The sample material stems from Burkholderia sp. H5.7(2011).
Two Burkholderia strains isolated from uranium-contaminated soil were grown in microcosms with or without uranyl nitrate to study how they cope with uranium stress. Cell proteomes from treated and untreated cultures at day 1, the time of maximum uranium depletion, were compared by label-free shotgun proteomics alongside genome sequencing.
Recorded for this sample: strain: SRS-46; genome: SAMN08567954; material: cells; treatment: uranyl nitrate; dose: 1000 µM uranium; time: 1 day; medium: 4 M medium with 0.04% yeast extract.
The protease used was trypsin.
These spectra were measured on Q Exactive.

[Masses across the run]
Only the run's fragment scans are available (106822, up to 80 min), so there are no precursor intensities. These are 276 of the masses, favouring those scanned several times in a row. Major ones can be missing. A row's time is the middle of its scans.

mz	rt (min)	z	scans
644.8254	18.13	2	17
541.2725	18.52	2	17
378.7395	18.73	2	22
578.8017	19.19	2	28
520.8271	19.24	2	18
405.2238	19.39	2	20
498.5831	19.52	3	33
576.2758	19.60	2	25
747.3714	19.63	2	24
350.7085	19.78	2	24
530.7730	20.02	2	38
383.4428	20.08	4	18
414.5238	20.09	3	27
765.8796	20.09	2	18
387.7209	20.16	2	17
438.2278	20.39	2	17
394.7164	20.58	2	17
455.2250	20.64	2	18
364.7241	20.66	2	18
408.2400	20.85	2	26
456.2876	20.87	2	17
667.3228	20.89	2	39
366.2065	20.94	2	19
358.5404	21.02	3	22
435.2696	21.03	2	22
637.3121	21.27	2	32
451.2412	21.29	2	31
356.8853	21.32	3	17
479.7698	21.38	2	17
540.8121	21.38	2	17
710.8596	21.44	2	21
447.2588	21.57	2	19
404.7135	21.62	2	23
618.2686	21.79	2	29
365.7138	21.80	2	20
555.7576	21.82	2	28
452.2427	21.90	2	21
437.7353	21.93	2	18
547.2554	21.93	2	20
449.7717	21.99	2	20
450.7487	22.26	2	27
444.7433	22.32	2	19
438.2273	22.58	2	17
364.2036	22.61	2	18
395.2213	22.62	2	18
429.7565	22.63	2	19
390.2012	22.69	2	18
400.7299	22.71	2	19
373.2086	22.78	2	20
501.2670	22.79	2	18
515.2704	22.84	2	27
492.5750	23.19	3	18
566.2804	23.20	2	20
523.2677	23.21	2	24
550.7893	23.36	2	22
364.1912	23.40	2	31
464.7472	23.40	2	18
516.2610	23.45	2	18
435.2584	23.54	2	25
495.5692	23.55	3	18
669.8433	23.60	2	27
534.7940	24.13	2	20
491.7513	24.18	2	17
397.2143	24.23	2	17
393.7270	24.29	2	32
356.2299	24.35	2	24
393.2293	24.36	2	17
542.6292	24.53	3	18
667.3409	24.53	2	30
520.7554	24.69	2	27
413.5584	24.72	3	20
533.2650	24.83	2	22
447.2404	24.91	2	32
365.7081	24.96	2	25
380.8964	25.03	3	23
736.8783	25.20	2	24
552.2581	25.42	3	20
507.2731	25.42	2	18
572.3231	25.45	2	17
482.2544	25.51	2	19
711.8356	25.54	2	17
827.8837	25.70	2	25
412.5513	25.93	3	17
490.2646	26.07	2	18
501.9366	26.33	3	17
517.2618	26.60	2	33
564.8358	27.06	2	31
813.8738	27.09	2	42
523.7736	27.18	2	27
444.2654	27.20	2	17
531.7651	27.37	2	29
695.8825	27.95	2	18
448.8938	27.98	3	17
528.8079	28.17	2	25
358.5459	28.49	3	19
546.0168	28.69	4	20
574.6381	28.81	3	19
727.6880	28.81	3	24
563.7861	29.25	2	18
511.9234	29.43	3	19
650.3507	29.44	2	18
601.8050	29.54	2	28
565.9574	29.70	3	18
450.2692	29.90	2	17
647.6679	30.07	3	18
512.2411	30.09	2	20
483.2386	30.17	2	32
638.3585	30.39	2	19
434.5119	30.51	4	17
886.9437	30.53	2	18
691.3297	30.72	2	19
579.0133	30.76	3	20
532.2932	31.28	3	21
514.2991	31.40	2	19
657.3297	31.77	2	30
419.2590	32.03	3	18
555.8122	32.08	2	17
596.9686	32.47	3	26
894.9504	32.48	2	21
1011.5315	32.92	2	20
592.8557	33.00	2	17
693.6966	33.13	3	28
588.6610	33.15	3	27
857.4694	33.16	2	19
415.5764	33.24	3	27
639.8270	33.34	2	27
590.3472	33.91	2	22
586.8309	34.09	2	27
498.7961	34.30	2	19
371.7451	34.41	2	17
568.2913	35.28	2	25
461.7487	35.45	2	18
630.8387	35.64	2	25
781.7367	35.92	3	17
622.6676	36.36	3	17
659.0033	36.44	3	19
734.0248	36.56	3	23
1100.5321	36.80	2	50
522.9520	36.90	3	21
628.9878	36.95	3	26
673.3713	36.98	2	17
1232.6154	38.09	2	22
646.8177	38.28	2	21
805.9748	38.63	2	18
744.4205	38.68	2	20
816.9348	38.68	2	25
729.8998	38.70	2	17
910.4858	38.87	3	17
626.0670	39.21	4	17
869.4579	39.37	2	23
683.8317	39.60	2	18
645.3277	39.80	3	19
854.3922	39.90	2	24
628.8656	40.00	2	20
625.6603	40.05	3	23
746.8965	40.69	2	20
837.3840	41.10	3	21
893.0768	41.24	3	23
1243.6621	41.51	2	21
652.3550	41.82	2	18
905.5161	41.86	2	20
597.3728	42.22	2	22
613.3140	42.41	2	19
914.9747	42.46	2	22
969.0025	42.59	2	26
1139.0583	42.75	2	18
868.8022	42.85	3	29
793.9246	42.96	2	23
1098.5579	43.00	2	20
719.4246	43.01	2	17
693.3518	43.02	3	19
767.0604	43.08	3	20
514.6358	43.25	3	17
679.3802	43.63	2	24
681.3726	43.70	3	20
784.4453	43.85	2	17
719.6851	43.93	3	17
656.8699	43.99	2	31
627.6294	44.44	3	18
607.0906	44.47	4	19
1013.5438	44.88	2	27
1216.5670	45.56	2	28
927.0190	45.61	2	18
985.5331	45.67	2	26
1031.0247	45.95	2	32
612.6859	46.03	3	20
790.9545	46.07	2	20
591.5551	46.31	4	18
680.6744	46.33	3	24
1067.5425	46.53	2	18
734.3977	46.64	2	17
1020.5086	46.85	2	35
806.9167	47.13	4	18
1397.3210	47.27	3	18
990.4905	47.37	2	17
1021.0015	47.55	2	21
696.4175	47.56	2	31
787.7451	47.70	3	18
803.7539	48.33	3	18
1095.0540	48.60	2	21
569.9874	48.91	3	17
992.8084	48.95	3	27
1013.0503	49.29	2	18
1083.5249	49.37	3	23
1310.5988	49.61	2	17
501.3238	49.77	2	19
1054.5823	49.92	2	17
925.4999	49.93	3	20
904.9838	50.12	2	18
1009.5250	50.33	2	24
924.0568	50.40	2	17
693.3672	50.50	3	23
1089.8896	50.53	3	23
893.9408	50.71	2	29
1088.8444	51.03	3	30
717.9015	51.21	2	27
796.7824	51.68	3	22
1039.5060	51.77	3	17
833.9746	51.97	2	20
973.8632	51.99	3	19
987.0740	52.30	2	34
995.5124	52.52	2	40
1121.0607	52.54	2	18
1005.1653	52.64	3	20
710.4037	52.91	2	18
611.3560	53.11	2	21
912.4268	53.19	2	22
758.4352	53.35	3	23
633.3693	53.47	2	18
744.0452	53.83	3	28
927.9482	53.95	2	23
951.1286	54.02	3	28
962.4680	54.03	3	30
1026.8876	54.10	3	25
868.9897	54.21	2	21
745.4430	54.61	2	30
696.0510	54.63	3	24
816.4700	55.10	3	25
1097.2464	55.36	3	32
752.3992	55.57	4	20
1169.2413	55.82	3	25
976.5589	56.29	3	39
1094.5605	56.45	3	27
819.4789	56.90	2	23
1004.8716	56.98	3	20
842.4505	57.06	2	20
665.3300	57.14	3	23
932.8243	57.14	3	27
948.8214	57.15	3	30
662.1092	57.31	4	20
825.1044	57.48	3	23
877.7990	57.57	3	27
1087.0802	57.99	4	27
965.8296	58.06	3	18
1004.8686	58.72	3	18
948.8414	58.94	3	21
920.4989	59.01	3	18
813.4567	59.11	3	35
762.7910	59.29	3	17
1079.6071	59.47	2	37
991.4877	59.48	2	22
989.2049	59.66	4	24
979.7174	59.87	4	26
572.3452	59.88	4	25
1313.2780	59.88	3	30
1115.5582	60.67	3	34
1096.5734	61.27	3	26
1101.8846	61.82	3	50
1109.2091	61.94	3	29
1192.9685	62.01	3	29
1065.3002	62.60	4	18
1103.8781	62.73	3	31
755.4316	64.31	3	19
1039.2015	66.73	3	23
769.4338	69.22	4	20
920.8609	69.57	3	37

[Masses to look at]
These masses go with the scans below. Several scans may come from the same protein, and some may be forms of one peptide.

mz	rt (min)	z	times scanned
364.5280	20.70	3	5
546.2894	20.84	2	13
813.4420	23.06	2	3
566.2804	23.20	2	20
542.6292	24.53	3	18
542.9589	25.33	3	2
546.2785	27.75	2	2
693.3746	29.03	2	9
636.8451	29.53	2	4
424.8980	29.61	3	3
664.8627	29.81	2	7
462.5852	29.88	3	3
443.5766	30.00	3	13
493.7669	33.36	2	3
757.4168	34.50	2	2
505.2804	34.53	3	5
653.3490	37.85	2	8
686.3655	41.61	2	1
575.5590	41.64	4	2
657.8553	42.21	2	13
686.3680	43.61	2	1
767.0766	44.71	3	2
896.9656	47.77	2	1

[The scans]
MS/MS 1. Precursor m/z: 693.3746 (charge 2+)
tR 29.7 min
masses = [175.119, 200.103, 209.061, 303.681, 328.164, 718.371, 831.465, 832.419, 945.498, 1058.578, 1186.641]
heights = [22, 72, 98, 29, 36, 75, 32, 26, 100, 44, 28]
Best hit: AQQIID(+57.02)DELKR 20% / AQQIIDD(+57.02)ELKR 20% / AQQIIDDE(+57.02)LKR 20% / AQQIIDDELK(+57.02)R 5%
Interpreted peaks under the best match:
175.12: y1
200.10: b2
328.16: b3
832.42: y6
945.50: y7
1058.58: y8
1186.64: y9

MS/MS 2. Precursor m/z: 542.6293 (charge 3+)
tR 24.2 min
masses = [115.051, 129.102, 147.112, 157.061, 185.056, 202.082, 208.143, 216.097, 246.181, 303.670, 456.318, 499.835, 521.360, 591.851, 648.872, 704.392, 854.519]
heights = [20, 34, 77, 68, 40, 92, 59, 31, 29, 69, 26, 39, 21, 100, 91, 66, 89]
Best hit: SNQNTNINQRPIVK 99%
Interpreted peaks:
129.10: y1-H2O
147.11: y1
185.06: b2-NH3
202.08: b2
216.10: internal NT
246.18: y2
456.32: y4
591.85: y10++
648.87: y11++
704.39: y12-NH3++
854.52: y7

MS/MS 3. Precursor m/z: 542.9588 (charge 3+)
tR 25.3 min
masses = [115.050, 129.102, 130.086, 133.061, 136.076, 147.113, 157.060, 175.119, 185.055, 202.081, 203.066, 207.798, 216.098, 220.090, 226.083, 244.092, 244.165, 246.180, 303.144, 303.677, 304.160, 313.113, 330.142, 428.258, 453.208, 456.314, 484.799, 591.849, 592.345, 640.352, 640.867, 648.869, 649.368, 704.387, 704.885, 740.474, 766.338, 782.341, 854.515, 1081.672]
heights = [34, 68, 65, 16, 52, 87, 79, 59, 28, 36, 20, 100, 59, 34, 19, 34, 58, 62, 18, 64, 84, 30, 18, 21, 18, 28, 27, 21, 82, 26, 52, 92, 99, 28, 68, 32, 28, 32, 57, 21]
Against scan 2, this peptide measures about 0.99 Da heavier. Shared peaks include scan 2's b2, y1, y2 and y4. Shifted by that mass, divided by the ion's charge: scan 2's y10++ to 592.35, y11++ to 649.37.
Best hit: SNQNTNIN(+0.98)QRPIVK 50% / SNQNTN(+0.98)INQRPIVK 20% / SNQN(+0.98)TNINQRPIVK 15%
Interpreted peaks under the best match:
129.10: y1-H2O
130.09: y1-NH3
147.11: y1
185.06: b2-NH3
202.08: b2
246.18: y2
313.11: b3-NH3
330.14: b3
428.26: y7++
456.31: y4
484.80: y8++
592.35: y10++
640.35: y11-H2O++
649.37: y11++
704.39: y12-H2O++
704.89: y12-NH3++
740.47: y6

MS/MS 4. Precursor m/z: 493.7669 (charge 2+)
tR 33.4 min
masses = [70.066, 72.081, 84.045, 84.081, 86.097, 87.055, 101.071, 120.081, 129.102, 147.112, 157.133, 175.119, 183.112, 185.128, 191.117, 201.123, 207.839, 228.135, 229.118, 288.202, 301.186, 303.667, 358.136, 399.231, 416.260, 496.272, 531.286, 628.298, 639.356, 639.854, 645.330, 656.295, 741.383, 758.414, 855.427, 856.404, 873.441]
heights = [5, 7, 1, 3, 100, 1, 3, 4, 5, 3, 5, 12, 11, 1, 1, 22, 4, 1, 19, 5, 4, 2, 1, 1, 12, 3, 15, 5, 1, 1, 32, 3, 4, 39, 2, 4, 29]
Best hit: LDLNDQLR 99%
Interpreted peaks:
84.05: immonium Q-NH3
86.10: immonium L/I
87.06: immonium N
101.07: immonium Q
175.12: y1
201.12: a2
228.14: internal LN
229.12: b2
288.20: y2
358.14: internal NDQ
399.23: y3-NH3
416.26: y3
531.29: y4
628.30: y5-NH3
645.33: y5
741.38: y6-NH3
758.41: y6
855.43: y7-H2O
873.44: y7

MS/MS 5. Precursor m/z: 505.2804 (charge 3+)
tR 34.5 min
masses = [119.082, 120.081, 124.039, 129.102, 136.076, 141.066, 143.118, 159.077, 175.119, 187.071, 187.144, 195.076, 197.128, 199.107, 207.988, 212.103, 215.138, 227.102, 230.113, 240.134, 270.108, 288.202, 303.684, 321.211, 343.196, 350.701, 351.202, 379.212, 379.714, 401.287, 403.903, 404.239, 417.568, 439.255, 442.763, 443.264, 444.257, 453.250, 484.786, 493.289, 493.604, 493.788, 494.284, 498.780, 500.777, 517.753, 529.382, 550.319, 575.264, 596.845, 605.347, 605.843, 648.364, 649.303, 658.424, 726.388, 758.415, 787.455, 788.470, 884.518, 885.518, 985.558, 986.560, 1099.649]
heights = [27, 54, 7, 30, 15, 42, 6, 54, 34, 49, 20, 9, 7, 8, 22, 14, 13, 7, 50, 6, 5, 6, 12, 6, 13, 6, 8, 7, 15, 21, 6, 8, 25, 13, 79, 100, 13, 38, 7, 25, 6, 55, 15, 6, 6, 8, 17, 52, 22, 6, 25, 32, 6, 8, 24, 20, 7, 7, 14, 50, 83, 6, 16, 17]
Best hit: GETQLTPEEKLLR 99%
Interpreted peaks:
159.08: a2
175.12: y1
187.07: b2
270.11: b3-H2O
288.20: y2
343.20: internal TQL
401.29: y3
442.76: y7++
493.29: y8++
529.38: y4
605.35: y10-NH3++
605.84: y10-NH3++ isotope
658.42: y5
884.52: y7
985.56: y8

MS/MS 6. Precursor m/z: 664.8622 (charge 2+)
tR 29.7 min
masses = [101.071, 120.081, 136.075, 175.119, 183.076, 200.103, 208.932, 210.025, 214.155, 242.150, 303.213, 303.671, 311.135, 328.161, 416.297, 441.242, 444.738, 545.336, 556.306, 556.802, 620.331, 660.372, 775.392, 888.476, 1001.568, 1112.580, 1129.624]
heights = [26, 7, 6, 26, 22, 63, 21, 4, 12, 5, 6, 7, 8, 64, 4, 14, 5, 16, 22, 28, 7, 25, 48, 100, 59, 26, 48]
Best hit: AQQIIDDELKR 99%
Interpreted peaks:
101.07: immonium Q
175.12: y1
183.08: b2-NH3
200.10: b2
214.16: internal QI-CO
242.15: internal QI
303.21: y2
311.14: b3-NH3
328.16: b3
416.30: y3
441.24: b4
444.74: y7++
545.34: y4
556.31: y9-H2O++
556.80: y9-NH3++
620.33: y10-H2O++
660.37: y5
775.39: y6
888.48: y7
1001.57: y8
1112.58: y9-NH3
1129.62: y9

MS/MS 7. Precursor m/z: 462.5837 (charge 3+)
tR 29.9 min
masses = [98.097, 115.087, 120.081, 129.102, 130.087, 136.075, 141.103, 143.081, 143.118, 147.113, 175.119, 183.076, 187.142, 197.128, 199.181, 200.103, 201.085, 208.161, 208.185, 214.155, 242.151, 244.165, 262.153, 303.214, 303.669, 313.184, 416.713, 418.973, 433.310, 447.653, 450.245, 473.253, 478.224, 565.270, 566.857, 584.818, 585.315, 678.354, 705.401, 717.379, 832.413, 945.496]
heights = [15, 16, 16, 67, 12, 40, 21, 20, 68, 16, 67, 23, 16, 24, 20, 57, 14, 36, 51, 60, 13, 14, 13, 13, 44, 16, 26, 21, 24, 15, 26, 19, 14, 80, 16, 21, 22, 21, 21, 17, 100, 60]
Best hit: AQQIIDD(+57.02)ELKR 35% / AQQIIDDE(+57.02)LKR 35%
Interpreted peaks under the best match:
175.12: y1
183.08: b2-NH3
200.10: b2
303.21: y2
416.71: y6++
473.25: y7++
584.82: y9-H2O++
585.32: y9-NH3++
717.38: y5
832.41: y6
945.50: y7

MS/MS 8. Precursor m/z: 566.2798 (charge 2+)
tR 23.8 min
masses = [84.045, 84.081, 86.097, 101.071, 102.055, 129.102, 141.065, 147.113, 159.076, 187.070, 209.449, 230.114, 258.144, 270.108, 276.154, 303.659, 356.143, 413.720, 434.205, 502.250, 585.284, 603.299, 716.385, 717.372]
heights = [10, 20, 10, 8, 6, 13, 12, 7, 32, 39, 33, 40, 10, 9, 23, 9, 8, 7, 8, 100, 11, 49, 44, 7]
Relative to scan 5, this peptide measures about 382.27 Da lighter. Shared peaks include that scan's b2. Moved by the same mass: scan 5's y4 to 147.11 (y1 here), y5 to 276.15 (y2 here), y7 to 502.25 (y4 here).
Best hit: GETQLTPEEK 99%
Interpreted peaks:
84.05: immonium E-H2O
84.08: immonium K-NH3
86.10: immonium L/I
101.07: immonium Q
102.06: immonium E
129.10: y1-H2O
147.11: y1
159.08: a2
187.07: b2
230.11: internal TQ
258.14: y2-H2O
270.11: b3-H2O
276.15: y2
356.14: internal PEE
413.72: y7-H2O++
502.25: y4
585.28: y5-H2O
603.30: y5
716.39: y6

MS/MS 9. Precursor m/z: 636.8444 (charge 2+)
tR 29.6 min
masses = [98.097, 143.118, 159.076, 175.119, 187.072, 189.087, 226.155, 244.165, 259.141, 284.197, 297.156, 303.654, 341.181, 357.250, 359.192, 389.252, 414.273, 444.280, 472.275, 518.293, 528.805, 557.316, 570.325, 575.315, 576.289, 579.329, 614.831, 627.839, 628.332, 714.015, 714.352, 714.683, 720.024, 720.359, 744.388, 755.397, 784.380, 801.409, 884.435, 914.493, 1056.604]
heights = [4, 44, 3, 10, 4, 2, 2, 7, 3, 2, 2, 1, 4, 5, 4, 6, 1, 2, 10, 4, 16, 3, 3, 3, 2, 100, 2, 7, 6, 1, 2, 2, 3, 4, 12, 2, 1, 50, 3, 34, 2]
Best hit: DTK(+14.02)LGPEEITR 90%
Interpreted peaks:
175.12: y1
189.09: a2
226.16: internal TK(+14.02)-H2O
244.17: internal TK(+14.02)
259.14: y2-NH3
341.18: b3-H2O
357.25: internal TK(+14.02)L
359.19: b3
389.25: y3
414.27: internal TK(+14.02)LG
444.28: a4
472.28: b4
518.29: y4
528.81: y9++
570.33: y10-H2O++
579.33: y10++
627.84: precursor-H2O++
628.33: precursor-NH3++
744.39: y6
755.40: b7
784.38: y7-NH3
801.41: y7
884.44: b8
914.49: y8
1056.60: y9

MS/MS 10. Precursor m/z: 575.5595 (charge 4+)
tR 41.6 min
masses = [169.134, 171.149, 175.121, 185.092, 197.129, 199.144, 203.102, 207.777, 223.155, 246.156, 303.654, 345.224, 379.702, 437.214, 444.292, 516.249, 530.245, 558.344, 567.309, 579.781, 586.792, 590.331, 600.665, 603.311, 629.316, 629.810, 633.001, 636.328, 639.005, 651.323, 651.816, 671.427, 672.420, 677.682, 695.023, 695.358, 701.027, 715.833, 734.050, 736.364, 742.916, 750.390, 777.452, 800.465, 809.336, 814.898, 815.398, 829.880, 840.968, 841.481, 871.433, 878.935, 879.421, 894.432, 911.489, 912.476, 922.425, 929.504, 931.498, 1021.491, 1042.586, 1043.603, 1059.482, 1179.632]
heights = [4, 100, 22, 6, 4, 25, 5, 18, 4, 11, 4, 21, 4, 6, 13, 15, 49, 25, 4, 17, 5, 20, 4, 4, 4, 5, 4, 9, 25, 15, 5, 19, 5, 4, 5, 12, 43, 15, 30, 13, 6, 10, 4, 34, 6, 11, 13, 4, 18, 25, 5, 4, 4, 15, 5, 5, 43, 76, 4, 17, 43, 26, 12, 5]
Best hit: VVADDRYTSIHIEELNVVAR 99%
Interpreted peaks:
171.15: a2
175.12: y1
199.14: b2
246.16: y2
345.22: y3
444.29: y4
558.34: y5
590.33: y10++
600.67: y15+++
629.32: b11++
639.01: y16+++
671.43: y6
701.03: y18+++
734.05: y19+++
750.39: b13++
800.47: y7
814.90: b14++
815.40: b14++ isotope
871.43: b15++
911.49: y8-H2O
912.48: y8-NH3
929.50: y8
1042.59: y9
1179.63: y10

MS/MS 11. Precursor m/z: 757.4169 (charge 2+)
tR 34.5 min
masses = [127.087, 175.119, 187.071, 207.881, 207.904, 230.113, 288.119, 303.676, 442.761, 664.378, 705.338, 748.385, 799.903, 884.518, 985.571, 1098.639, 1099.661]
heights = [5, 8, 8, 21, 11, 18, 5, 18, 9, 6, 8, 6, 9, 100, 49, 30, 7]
Same neutral mass as scan 5, at another charge and at about the same time. The peaks in common include that scan's b2, y1, y7, y7++ and y8.
Best hit: GETQLTPEEKLLR 99%
Interpreted peaks:
175.12: y1
187.07: b2
230.11: internal TQ
288.12: b3
442.76: y7++
664.38: y11++
884.52: y7
985.57: y8
1098.64: y9

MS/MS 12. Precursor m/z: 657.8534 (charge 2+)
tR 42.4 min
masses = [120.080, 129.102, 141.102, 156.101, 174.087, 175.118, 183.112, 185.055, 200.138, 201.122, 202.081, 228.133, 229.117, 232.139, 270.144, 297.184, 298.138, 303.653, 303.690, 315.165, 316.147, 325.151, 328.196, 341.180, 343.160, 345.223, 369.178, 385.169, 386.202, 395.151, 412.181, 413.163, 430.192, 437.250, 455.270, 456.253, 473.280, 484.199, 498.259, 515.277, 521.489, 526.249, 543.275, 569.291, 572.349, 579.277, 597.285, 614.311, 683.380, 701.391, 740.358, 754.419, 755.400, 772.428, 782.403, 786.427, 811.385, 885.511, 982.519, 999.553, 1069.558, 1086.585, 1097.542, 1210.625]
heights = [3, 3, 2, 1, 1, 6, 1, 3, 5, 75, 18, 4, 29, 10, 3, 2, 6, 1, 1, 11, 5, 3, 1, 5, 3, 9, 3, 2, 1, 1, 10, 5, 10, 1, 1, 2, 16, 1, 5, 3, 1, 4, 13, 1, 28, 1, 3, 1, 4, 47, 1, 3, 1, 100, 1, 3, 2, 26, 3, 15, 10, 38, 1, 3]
Best hit: DISNLAEVQLGR 99%
Interpreted peaks:
174.09: internal SN-CO
175.12: y1
200.14: internal NL-CO
201.12: a2
202.08: internal SN
228.13: internal NL
229.12: b2
232.14: y2
298.14: b3-H2O
315.17: internal ISN
316.15: b3
328.20: y3-NH3
345.22: y3
386.20: internal SNLA
412.18: b4-H2O
413.16: b4-NH3
430.19: b4
455.27: y4-H2O
456.25: y4-NH3
473.28: y4
515.28: a5
526.25: b5-NH3
543.28: b5
572.35: y5
597.29: b6-NH3
614.31: b6
683.38: y6-H2O
701.39: y6
754.42: y7-H2O
755.40: y7-NH3
772.43: y7
885.51: y8
982.52: y9-NH3
999.55: y9
1069.56: y10-NH3
1086.59: y10

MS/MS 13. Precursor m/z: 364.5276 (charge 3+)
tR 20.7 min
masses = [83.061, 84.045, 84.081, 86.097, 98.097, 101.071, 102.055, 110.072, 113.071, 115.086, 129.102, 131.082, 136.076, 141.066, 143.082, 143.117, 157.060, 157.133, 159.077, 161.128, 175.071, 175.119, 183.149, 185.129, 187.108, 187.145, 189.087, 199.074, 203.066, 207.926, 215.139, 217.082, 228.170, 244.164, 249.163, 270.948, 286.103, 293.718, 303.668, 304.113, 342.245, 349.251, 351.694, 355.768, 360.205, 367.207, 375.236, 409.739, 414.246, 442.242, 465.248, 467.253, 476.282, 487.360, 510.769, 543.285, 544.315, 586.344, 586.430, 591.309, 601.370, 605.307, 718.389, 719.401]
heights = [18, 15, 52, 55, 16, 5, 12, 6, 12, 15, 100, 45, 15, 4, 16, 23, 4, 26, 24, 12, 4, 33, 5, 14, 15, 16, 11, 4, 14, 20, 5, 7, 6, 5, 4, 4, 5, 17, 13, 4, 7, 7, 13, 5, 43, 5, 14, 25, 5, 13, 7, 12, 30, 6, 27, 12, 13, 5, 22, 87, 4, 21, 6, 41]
Best hit: ASDVKDTSLR 99%
Interpreted peaks:
84.08: immonium K-NH3
86.10: immonium L/I
131.08: a2
141.07: b2-H2O
159.08: b2
175.07: internal SD-CO
175.12: y1
189.09: internal TS
203.07: internal SD
217.08: internal DT
228.17: internal VK
286.10: internal DTS-H2O
304.11: internal DTS
351.69: y6-NH3++
360.21: y6++
375.24: y3
409.74: y7++
467.25: y8++
476.28: y4
510.77: y9++
591.31: y5
719.40: y6

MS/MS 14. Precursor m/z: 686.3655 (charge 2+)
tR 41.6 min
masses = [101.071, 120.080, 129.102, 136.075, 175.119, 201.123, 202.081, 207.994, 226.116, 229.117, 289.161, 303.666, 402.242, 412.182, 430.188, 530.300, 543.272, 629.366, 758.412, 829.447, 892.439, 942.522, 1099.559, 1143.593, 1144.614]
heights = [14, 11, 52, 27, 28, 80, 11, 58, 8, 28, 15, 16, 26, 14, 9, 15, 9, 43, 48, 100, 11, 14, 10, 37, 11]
Best hit: none found

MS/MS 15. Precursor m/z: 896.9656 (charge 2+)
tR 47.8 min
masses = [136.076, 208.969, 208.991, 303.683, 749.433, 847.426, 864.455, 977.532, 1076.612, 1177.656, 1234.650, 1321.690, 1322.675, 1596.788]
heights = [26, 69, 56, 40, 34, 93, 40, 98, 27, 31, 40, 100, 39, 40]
Best hit: VPSGMSGTVIDVQVFTR 99%
Interpreted peaks:
749.43: y6
847.43: y16++
864.46: y7
977.53: y8
1076.61: y9
1177.66: y10
1234.65: y11
1321.69: y12
1596.79: y15

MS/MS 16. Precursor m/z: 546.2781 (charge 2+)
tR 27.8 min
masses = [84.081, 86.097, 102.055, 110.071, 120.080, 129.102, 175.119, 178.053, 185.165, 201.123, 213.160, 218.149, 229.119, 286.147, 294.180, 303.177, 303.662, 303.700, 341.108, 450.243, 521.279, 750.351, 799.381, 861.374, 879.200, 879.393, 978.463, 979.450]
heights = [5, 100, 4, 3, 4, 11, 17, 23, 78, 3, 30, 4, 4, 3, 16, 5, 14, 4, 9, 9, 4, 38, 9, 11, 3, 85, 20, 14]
Best hit: IVEGD(+57.02)AFQR 75%
Interpreted peaks:
86.10: immonium L/I
102.06: immonium E
120.08: immonium F
175.12: y1
185.17: a2
201.12: internal VE-CO
213.16: b2
229.12: internal VE
286.15: y2-NH3
303.18: y2
450.24: y3
521.28: y4
750.35: y6
861.37: y7-H2O
879.39: y7
978.46: y8

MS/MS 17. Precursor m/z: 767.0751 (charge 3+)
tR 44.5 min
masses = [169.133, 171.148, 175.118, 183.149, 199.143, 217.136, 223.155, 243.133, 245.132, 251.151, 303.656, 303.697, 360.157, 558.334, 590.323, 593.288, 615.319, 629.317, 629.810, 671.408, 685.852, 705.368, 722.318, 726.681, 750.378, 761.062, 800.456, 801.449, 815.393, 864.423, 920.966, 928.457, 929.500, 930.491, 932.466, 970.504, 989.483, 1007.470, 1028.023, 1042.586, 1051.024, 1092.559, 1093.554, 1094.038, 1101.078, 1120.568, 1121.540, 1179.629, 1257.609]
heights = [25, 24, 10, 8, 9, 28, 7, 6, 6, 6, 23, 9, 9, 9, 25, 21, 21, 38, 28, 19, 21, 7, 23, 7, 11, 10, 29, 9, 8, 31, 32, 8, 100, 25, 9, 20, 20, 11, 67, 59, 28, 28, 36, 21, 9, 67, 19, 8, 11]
Same neutral mass as scan 10, at another charge, but 3 min later. Shared peaks include that scan's b13++, y1, y5, y7, y8, y9, y10 and y10++.
Best hit: VVADDRYTSIHIEELNVVAR 99%
Interpreted peaks:
171.15: a2
175.12: y1
199.14: b2
223.16: internal IH-CO
243.13: internal IE
251.15: internal IH
558.33: y5
590.32: y10++
629.32: b11++
671.41: y6
685.85: b12++
750.38: b13++
761.06: precursor-H2O+++
800.46: y7
928.46: b16++
929.50: y8
989.48: b9-H2O
1007.47: b9
1042.59: y9
1051.02: y18++
1092.56: a10
1093.55: a10 isotope
1120.57: b10
1179.63: y10
1257.61: b11

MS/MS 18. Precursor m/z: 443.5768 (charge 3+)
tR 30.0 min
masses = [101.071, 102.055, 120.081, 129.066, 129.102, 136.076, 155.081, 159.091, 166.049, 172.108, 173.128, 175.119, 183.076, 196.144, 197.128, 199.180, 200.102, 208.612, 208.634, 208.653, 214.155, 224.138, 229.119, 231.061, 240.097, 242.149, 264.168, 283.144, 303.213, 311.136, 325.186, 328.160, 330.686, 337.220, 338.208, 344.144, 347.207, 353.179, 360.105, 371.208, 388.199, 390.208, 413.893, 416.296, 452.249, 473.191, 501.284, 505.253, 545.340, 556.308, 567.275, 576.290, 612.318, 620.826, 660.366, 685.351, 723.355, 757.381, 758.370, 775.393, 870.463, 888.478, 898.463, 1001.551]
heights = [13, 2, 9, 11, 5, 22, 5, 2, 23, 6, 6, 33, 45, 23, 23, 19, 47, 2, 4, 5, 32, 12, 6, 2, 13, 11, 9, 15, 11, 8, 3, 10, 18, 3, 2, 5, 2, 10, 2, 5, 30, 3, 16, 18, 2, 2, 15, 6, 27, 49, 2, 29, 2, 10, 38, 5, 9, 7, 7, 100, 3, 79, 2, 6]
Same neutral mass as scan 6, at another charge and at about the same time. Recurring here: that scan's y1, y2, y3, y4, y5, y6, y7 and y8.
Best hit: AQQIIDDELKR 99%
Interpreted peaks:
101.07: immonium Q
102.06: immonium E
172.11: a2
175.12: y1
183.08: b2-NH3
200.10: b2
208.65: y3++
214.16: internal QI-CO
229.12: internal ID
231.06: internal DD
242.15: internal QI
264.17: y4-H2O++
303.21: y2
311.14: b3-NH3
328.16: b3
330.69: y5++
344.14: internal IDD
360.11: internal DDE
388.20: y6++
416.30: y3
501.28: y8++
545.34: y4
556.31: y9-H2O++
620.83: y10-NH3++
660.37: y5
757.38: y6-H2O
758.37: y6-NH3
775.39: y6
870.46: y7-H2O
888.48: y7
1001.55: y8

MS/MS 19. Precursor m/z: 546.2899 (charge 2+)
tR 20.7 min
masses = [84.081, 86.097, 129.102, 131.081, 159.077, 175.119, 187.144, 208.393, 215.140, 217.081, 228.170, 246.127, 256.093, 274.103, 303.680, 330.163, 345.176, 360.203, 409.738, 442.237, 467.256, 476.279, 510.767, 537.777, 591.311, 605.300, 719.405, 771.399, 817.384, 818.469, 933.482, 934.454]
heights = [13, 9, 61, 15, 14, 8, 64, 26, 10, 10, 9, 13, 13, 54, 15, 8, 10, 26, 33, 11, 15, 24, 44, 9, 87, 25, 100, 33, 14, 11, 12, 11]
Same neutral mass as scan 13, in a different charge state and at about the same time. Recurring here: scan 13's y1, y4, y5, y6, y6++, y7++, y8++ and y9++.
Best hit: ASDVKDTSLR 99%
Interpreted peaks:
84.08: immonium K-NH3
86.10: immonium L/I
131.08: a2
159.08: b2
175.12: y1
217.08: internal DT
228.17: internal VK
256.09: b3-H2O
274.10: b3
345.18: internal KDT
360.20: y6++
409.74: y7++
467.26: y8++
476.28: y4
510.77: y9++
537.78: precursor-NH3++
591.31: y5
719.41: y6
818.47: y7
933.48: y8

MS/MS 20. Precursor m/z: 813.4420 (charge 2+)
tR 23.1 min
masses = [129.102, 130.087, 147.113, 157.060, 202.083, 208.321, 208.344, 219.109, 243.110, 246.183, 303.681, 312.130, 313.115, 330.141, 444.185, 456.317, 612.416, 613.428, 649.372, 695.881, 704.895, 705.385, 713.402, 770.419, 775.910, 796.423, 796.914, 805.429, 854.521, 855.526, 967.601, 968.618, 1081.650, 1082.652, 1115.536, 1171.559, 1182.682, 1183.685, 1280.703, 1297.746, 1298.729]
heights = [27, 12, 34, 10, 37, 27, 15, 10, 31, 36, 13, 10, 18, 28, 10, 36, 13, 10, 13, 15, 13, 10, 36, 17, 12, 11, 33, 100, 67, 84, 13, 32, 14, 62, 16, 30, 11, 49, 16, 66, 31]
The same neutral mass as scan 2, at another charge. Shared peaks include that scan's b2, y1, y2, y4 and y7.
Best hit: SNQNTNINQRPIVK 99%
Interpreted peaks:
129.10: y1-H2O
130.09: y1-NH3
147.11: y1
202.08: b2
246.18: y2
312.13: b3-H2O
313.12: b3-NH3
330.14: b3
444.19: b4
456.32: y4
612.42: y5
854.52: y7
967.60: y8
1081.65: y9
1182.68: y10

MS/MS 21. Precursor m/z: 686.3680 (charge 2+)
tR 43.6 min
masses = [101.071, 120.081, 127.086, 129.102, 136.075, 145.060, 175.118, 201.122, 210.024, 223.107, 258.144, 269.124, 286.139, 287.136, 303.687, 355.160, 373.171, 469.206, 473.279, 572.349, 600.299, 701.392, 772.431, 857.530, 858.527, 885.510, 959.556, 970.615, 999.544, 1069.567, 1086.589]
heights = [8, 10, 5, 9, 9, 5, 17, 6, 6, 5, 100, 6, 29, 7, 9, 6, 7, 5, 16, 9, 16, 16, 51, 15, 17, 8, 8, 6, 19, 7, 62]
Best hit: (+57.02)-DISNLAEVQLGR 40% / D(+57.02)ISNLAEVQLGR 35%
Interpreted peaks under the best match:
101.07: immonium Q
145.06: a1
175.12: y1
201.12: internal IS
258.14: a2
286.14: b2
355.16: b3-H2O
373.17: b3
469.21: b4-H2O
473.28: y4
572.35: y5
600.30: b5
701.39: y6
772.43: y7
885.51: y8
999.54: y9
1069.57: y10-NH3
1086.59: y10

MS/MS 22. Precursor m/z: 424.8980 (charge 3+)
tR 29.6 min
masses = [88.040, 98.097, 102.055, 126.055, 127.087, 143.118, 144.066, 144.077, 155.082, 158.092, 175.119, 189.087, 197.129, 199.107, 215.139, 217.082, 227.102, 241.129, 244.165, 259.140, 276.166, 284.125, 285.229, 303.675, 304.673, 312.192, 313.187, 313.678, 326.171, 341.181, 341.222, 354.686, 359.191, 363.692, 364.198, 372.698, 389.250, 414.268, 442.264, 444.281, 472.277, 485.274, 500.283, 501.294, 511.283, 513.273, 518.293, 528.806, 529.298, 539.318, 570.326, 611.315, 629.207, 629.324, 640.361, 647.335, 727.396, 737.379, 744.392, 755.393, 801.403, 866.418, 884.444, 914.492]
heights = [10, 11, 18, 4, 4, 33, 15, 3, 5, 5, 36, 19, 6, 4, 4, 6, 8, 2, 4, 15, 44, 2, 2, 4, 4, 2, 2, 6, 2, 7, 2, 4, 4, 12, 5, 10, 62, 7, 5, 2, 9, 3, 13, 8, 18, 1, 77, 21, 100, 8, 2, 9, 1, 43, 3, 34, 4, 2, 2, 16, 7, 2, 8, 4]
The same neutral mass as scan 9, at another charge and at about the same time. Recurring here: scan 9's b8, y1, y3, y4, y6, y7, y8 and y9++.
Best hit: DTK(+14.02)LGPEEITR 90%
Interpreted peaks:
88.04: a1
102.06: immonium E
127.09: internal GP-CO
155.08: internal GP
158.09: y1-NH3
175.12: y1
189.09: a2
197.13: internal IT-H2O
199.11: internal PE-CO
215.14: internal IT
217.08: b2
227.10: internal PE
244.17: internal TK(+14.02)
259.14: y2-NH3
276.17: y2
284.13: internal GPE
304.67: b6-H2O++
313.68: b6++
341.18: b3-H2O
359.19: b3
363.69: y6-H2O++
372.70: y6++
389.25: y3
414.27: internal TK(+14.02)LG
444.28: a4
472.28: b4
500.28: y4-H2O
511.28: b5-H2O
518.29: y4
528.81: y9++
529.30: b5
570.33: y10-H2O++
629.32: y5-H2O
647.34: y5
727.40: a7
737.38: b7-H2O
744.39: y6
755.39: b7
801.40: y7
866.42: b8-H2O
884.44: b8
914.49: y8

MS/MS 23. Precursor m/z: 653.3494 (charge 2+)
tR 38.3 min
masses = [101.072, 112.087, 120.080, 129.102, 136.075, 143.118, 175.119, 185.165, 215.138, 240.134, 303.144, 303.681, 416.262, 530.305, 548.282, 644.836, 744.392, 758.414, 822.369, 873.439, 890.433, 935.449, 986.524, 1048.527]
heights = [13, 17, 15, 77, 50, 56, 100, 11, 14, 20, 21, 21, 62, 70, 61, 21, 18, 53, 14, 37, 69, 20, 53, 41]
Relative to scan 4, this peptide measures about 319.16 Da heavier. The peaks in common include scan 4's y1, y3, y6 and y7. Moved by the same mass: scan 4's b2 to 548.28 (b4 here).
Best hit: YRLDLNDQLR 99%
Interpreted peaks:
101.07: immonium Q
112.09: immonium R-NH3
136.08: immonium Y
175.12: y1
303.14: b2-NH3
416.26: y3
548.28: b4
644.84: precursor-NH3++
758.41: y6
873.44: y7
890.43: b7
986.52: y8

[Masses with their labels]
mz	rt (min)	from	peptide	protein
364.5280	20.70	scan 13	ASDVKDTSLR	rpoB
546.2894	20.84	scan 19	ASDVKDTSLR	rpoB
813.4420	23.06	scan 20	SNQNTNINQRPIVK	rpoB
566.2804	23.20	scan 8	GETQLTPEEK	rpoB
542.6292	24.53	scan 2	SNQNTNINQRPIVK	rpoB
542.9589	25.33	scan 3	SNQNTNIN(+0.98)QRPIVK (site uncertain)	rpoB
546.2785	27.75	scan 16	IVEGD(+57.02)AFQR (uncertain)	rpoB, if the peptide is right
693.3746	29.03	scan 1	AQQIID(+57.02)DELKR (only a guess)	rpoB, if the peptide is right
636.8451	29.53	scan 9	DTK(+14.02)LGPEEITR	rpoB
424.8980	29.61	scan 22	DTK(+14.02)LGPEEITR	rpoB
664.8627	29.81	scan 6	AQQIIDDELKR	rpoB
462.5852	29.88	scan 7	AQQIIDD(+57.02)ELKR (only a guess)	rpoB, if the peptide is right
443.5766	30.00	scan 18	AQQIIDDELKR	rpoB
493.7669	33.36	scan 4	LDLNDQLR	rpoB
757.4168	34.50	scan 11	GETQLTPEEKLLR	rpoB
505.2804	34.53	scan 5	GETQLTPEEKLLR	rpoB
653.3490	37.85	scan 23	YRLDLNDQLR	rpoB
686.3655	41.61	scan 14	no label	-
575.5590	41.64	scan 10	VVADDRYTSIHIEELNVVAR	rpoB
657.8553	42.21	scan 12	DISNLAEVQLGR	rpoB
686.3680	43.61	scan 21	(+57.02)-DISNLAEVQLGR (only a guess)	rpoB, if the peptide is right
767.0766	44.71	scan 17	VVADDRYTSIHIEELNVVAR	rpoB
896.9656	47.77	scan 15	VPSGMSGTVIDVQVFTR	rpoB

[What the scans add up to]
- Scans 2, 3, 4, 5, 6, 8, 9, 10, 11, 12, 13, 15, 17, 18, 19, 20, 22 and 23: 11 peptides of DNA-directed RNA polymerase subunit beta (rpoB, A0A0J5VT28, Burkholderia cepacia). These scans cover residues 765-778, 828-870, 897-909, 916-942 and 951-971 of its 1368 residues. Scans 1, 7, 16 and 21 may belong here too.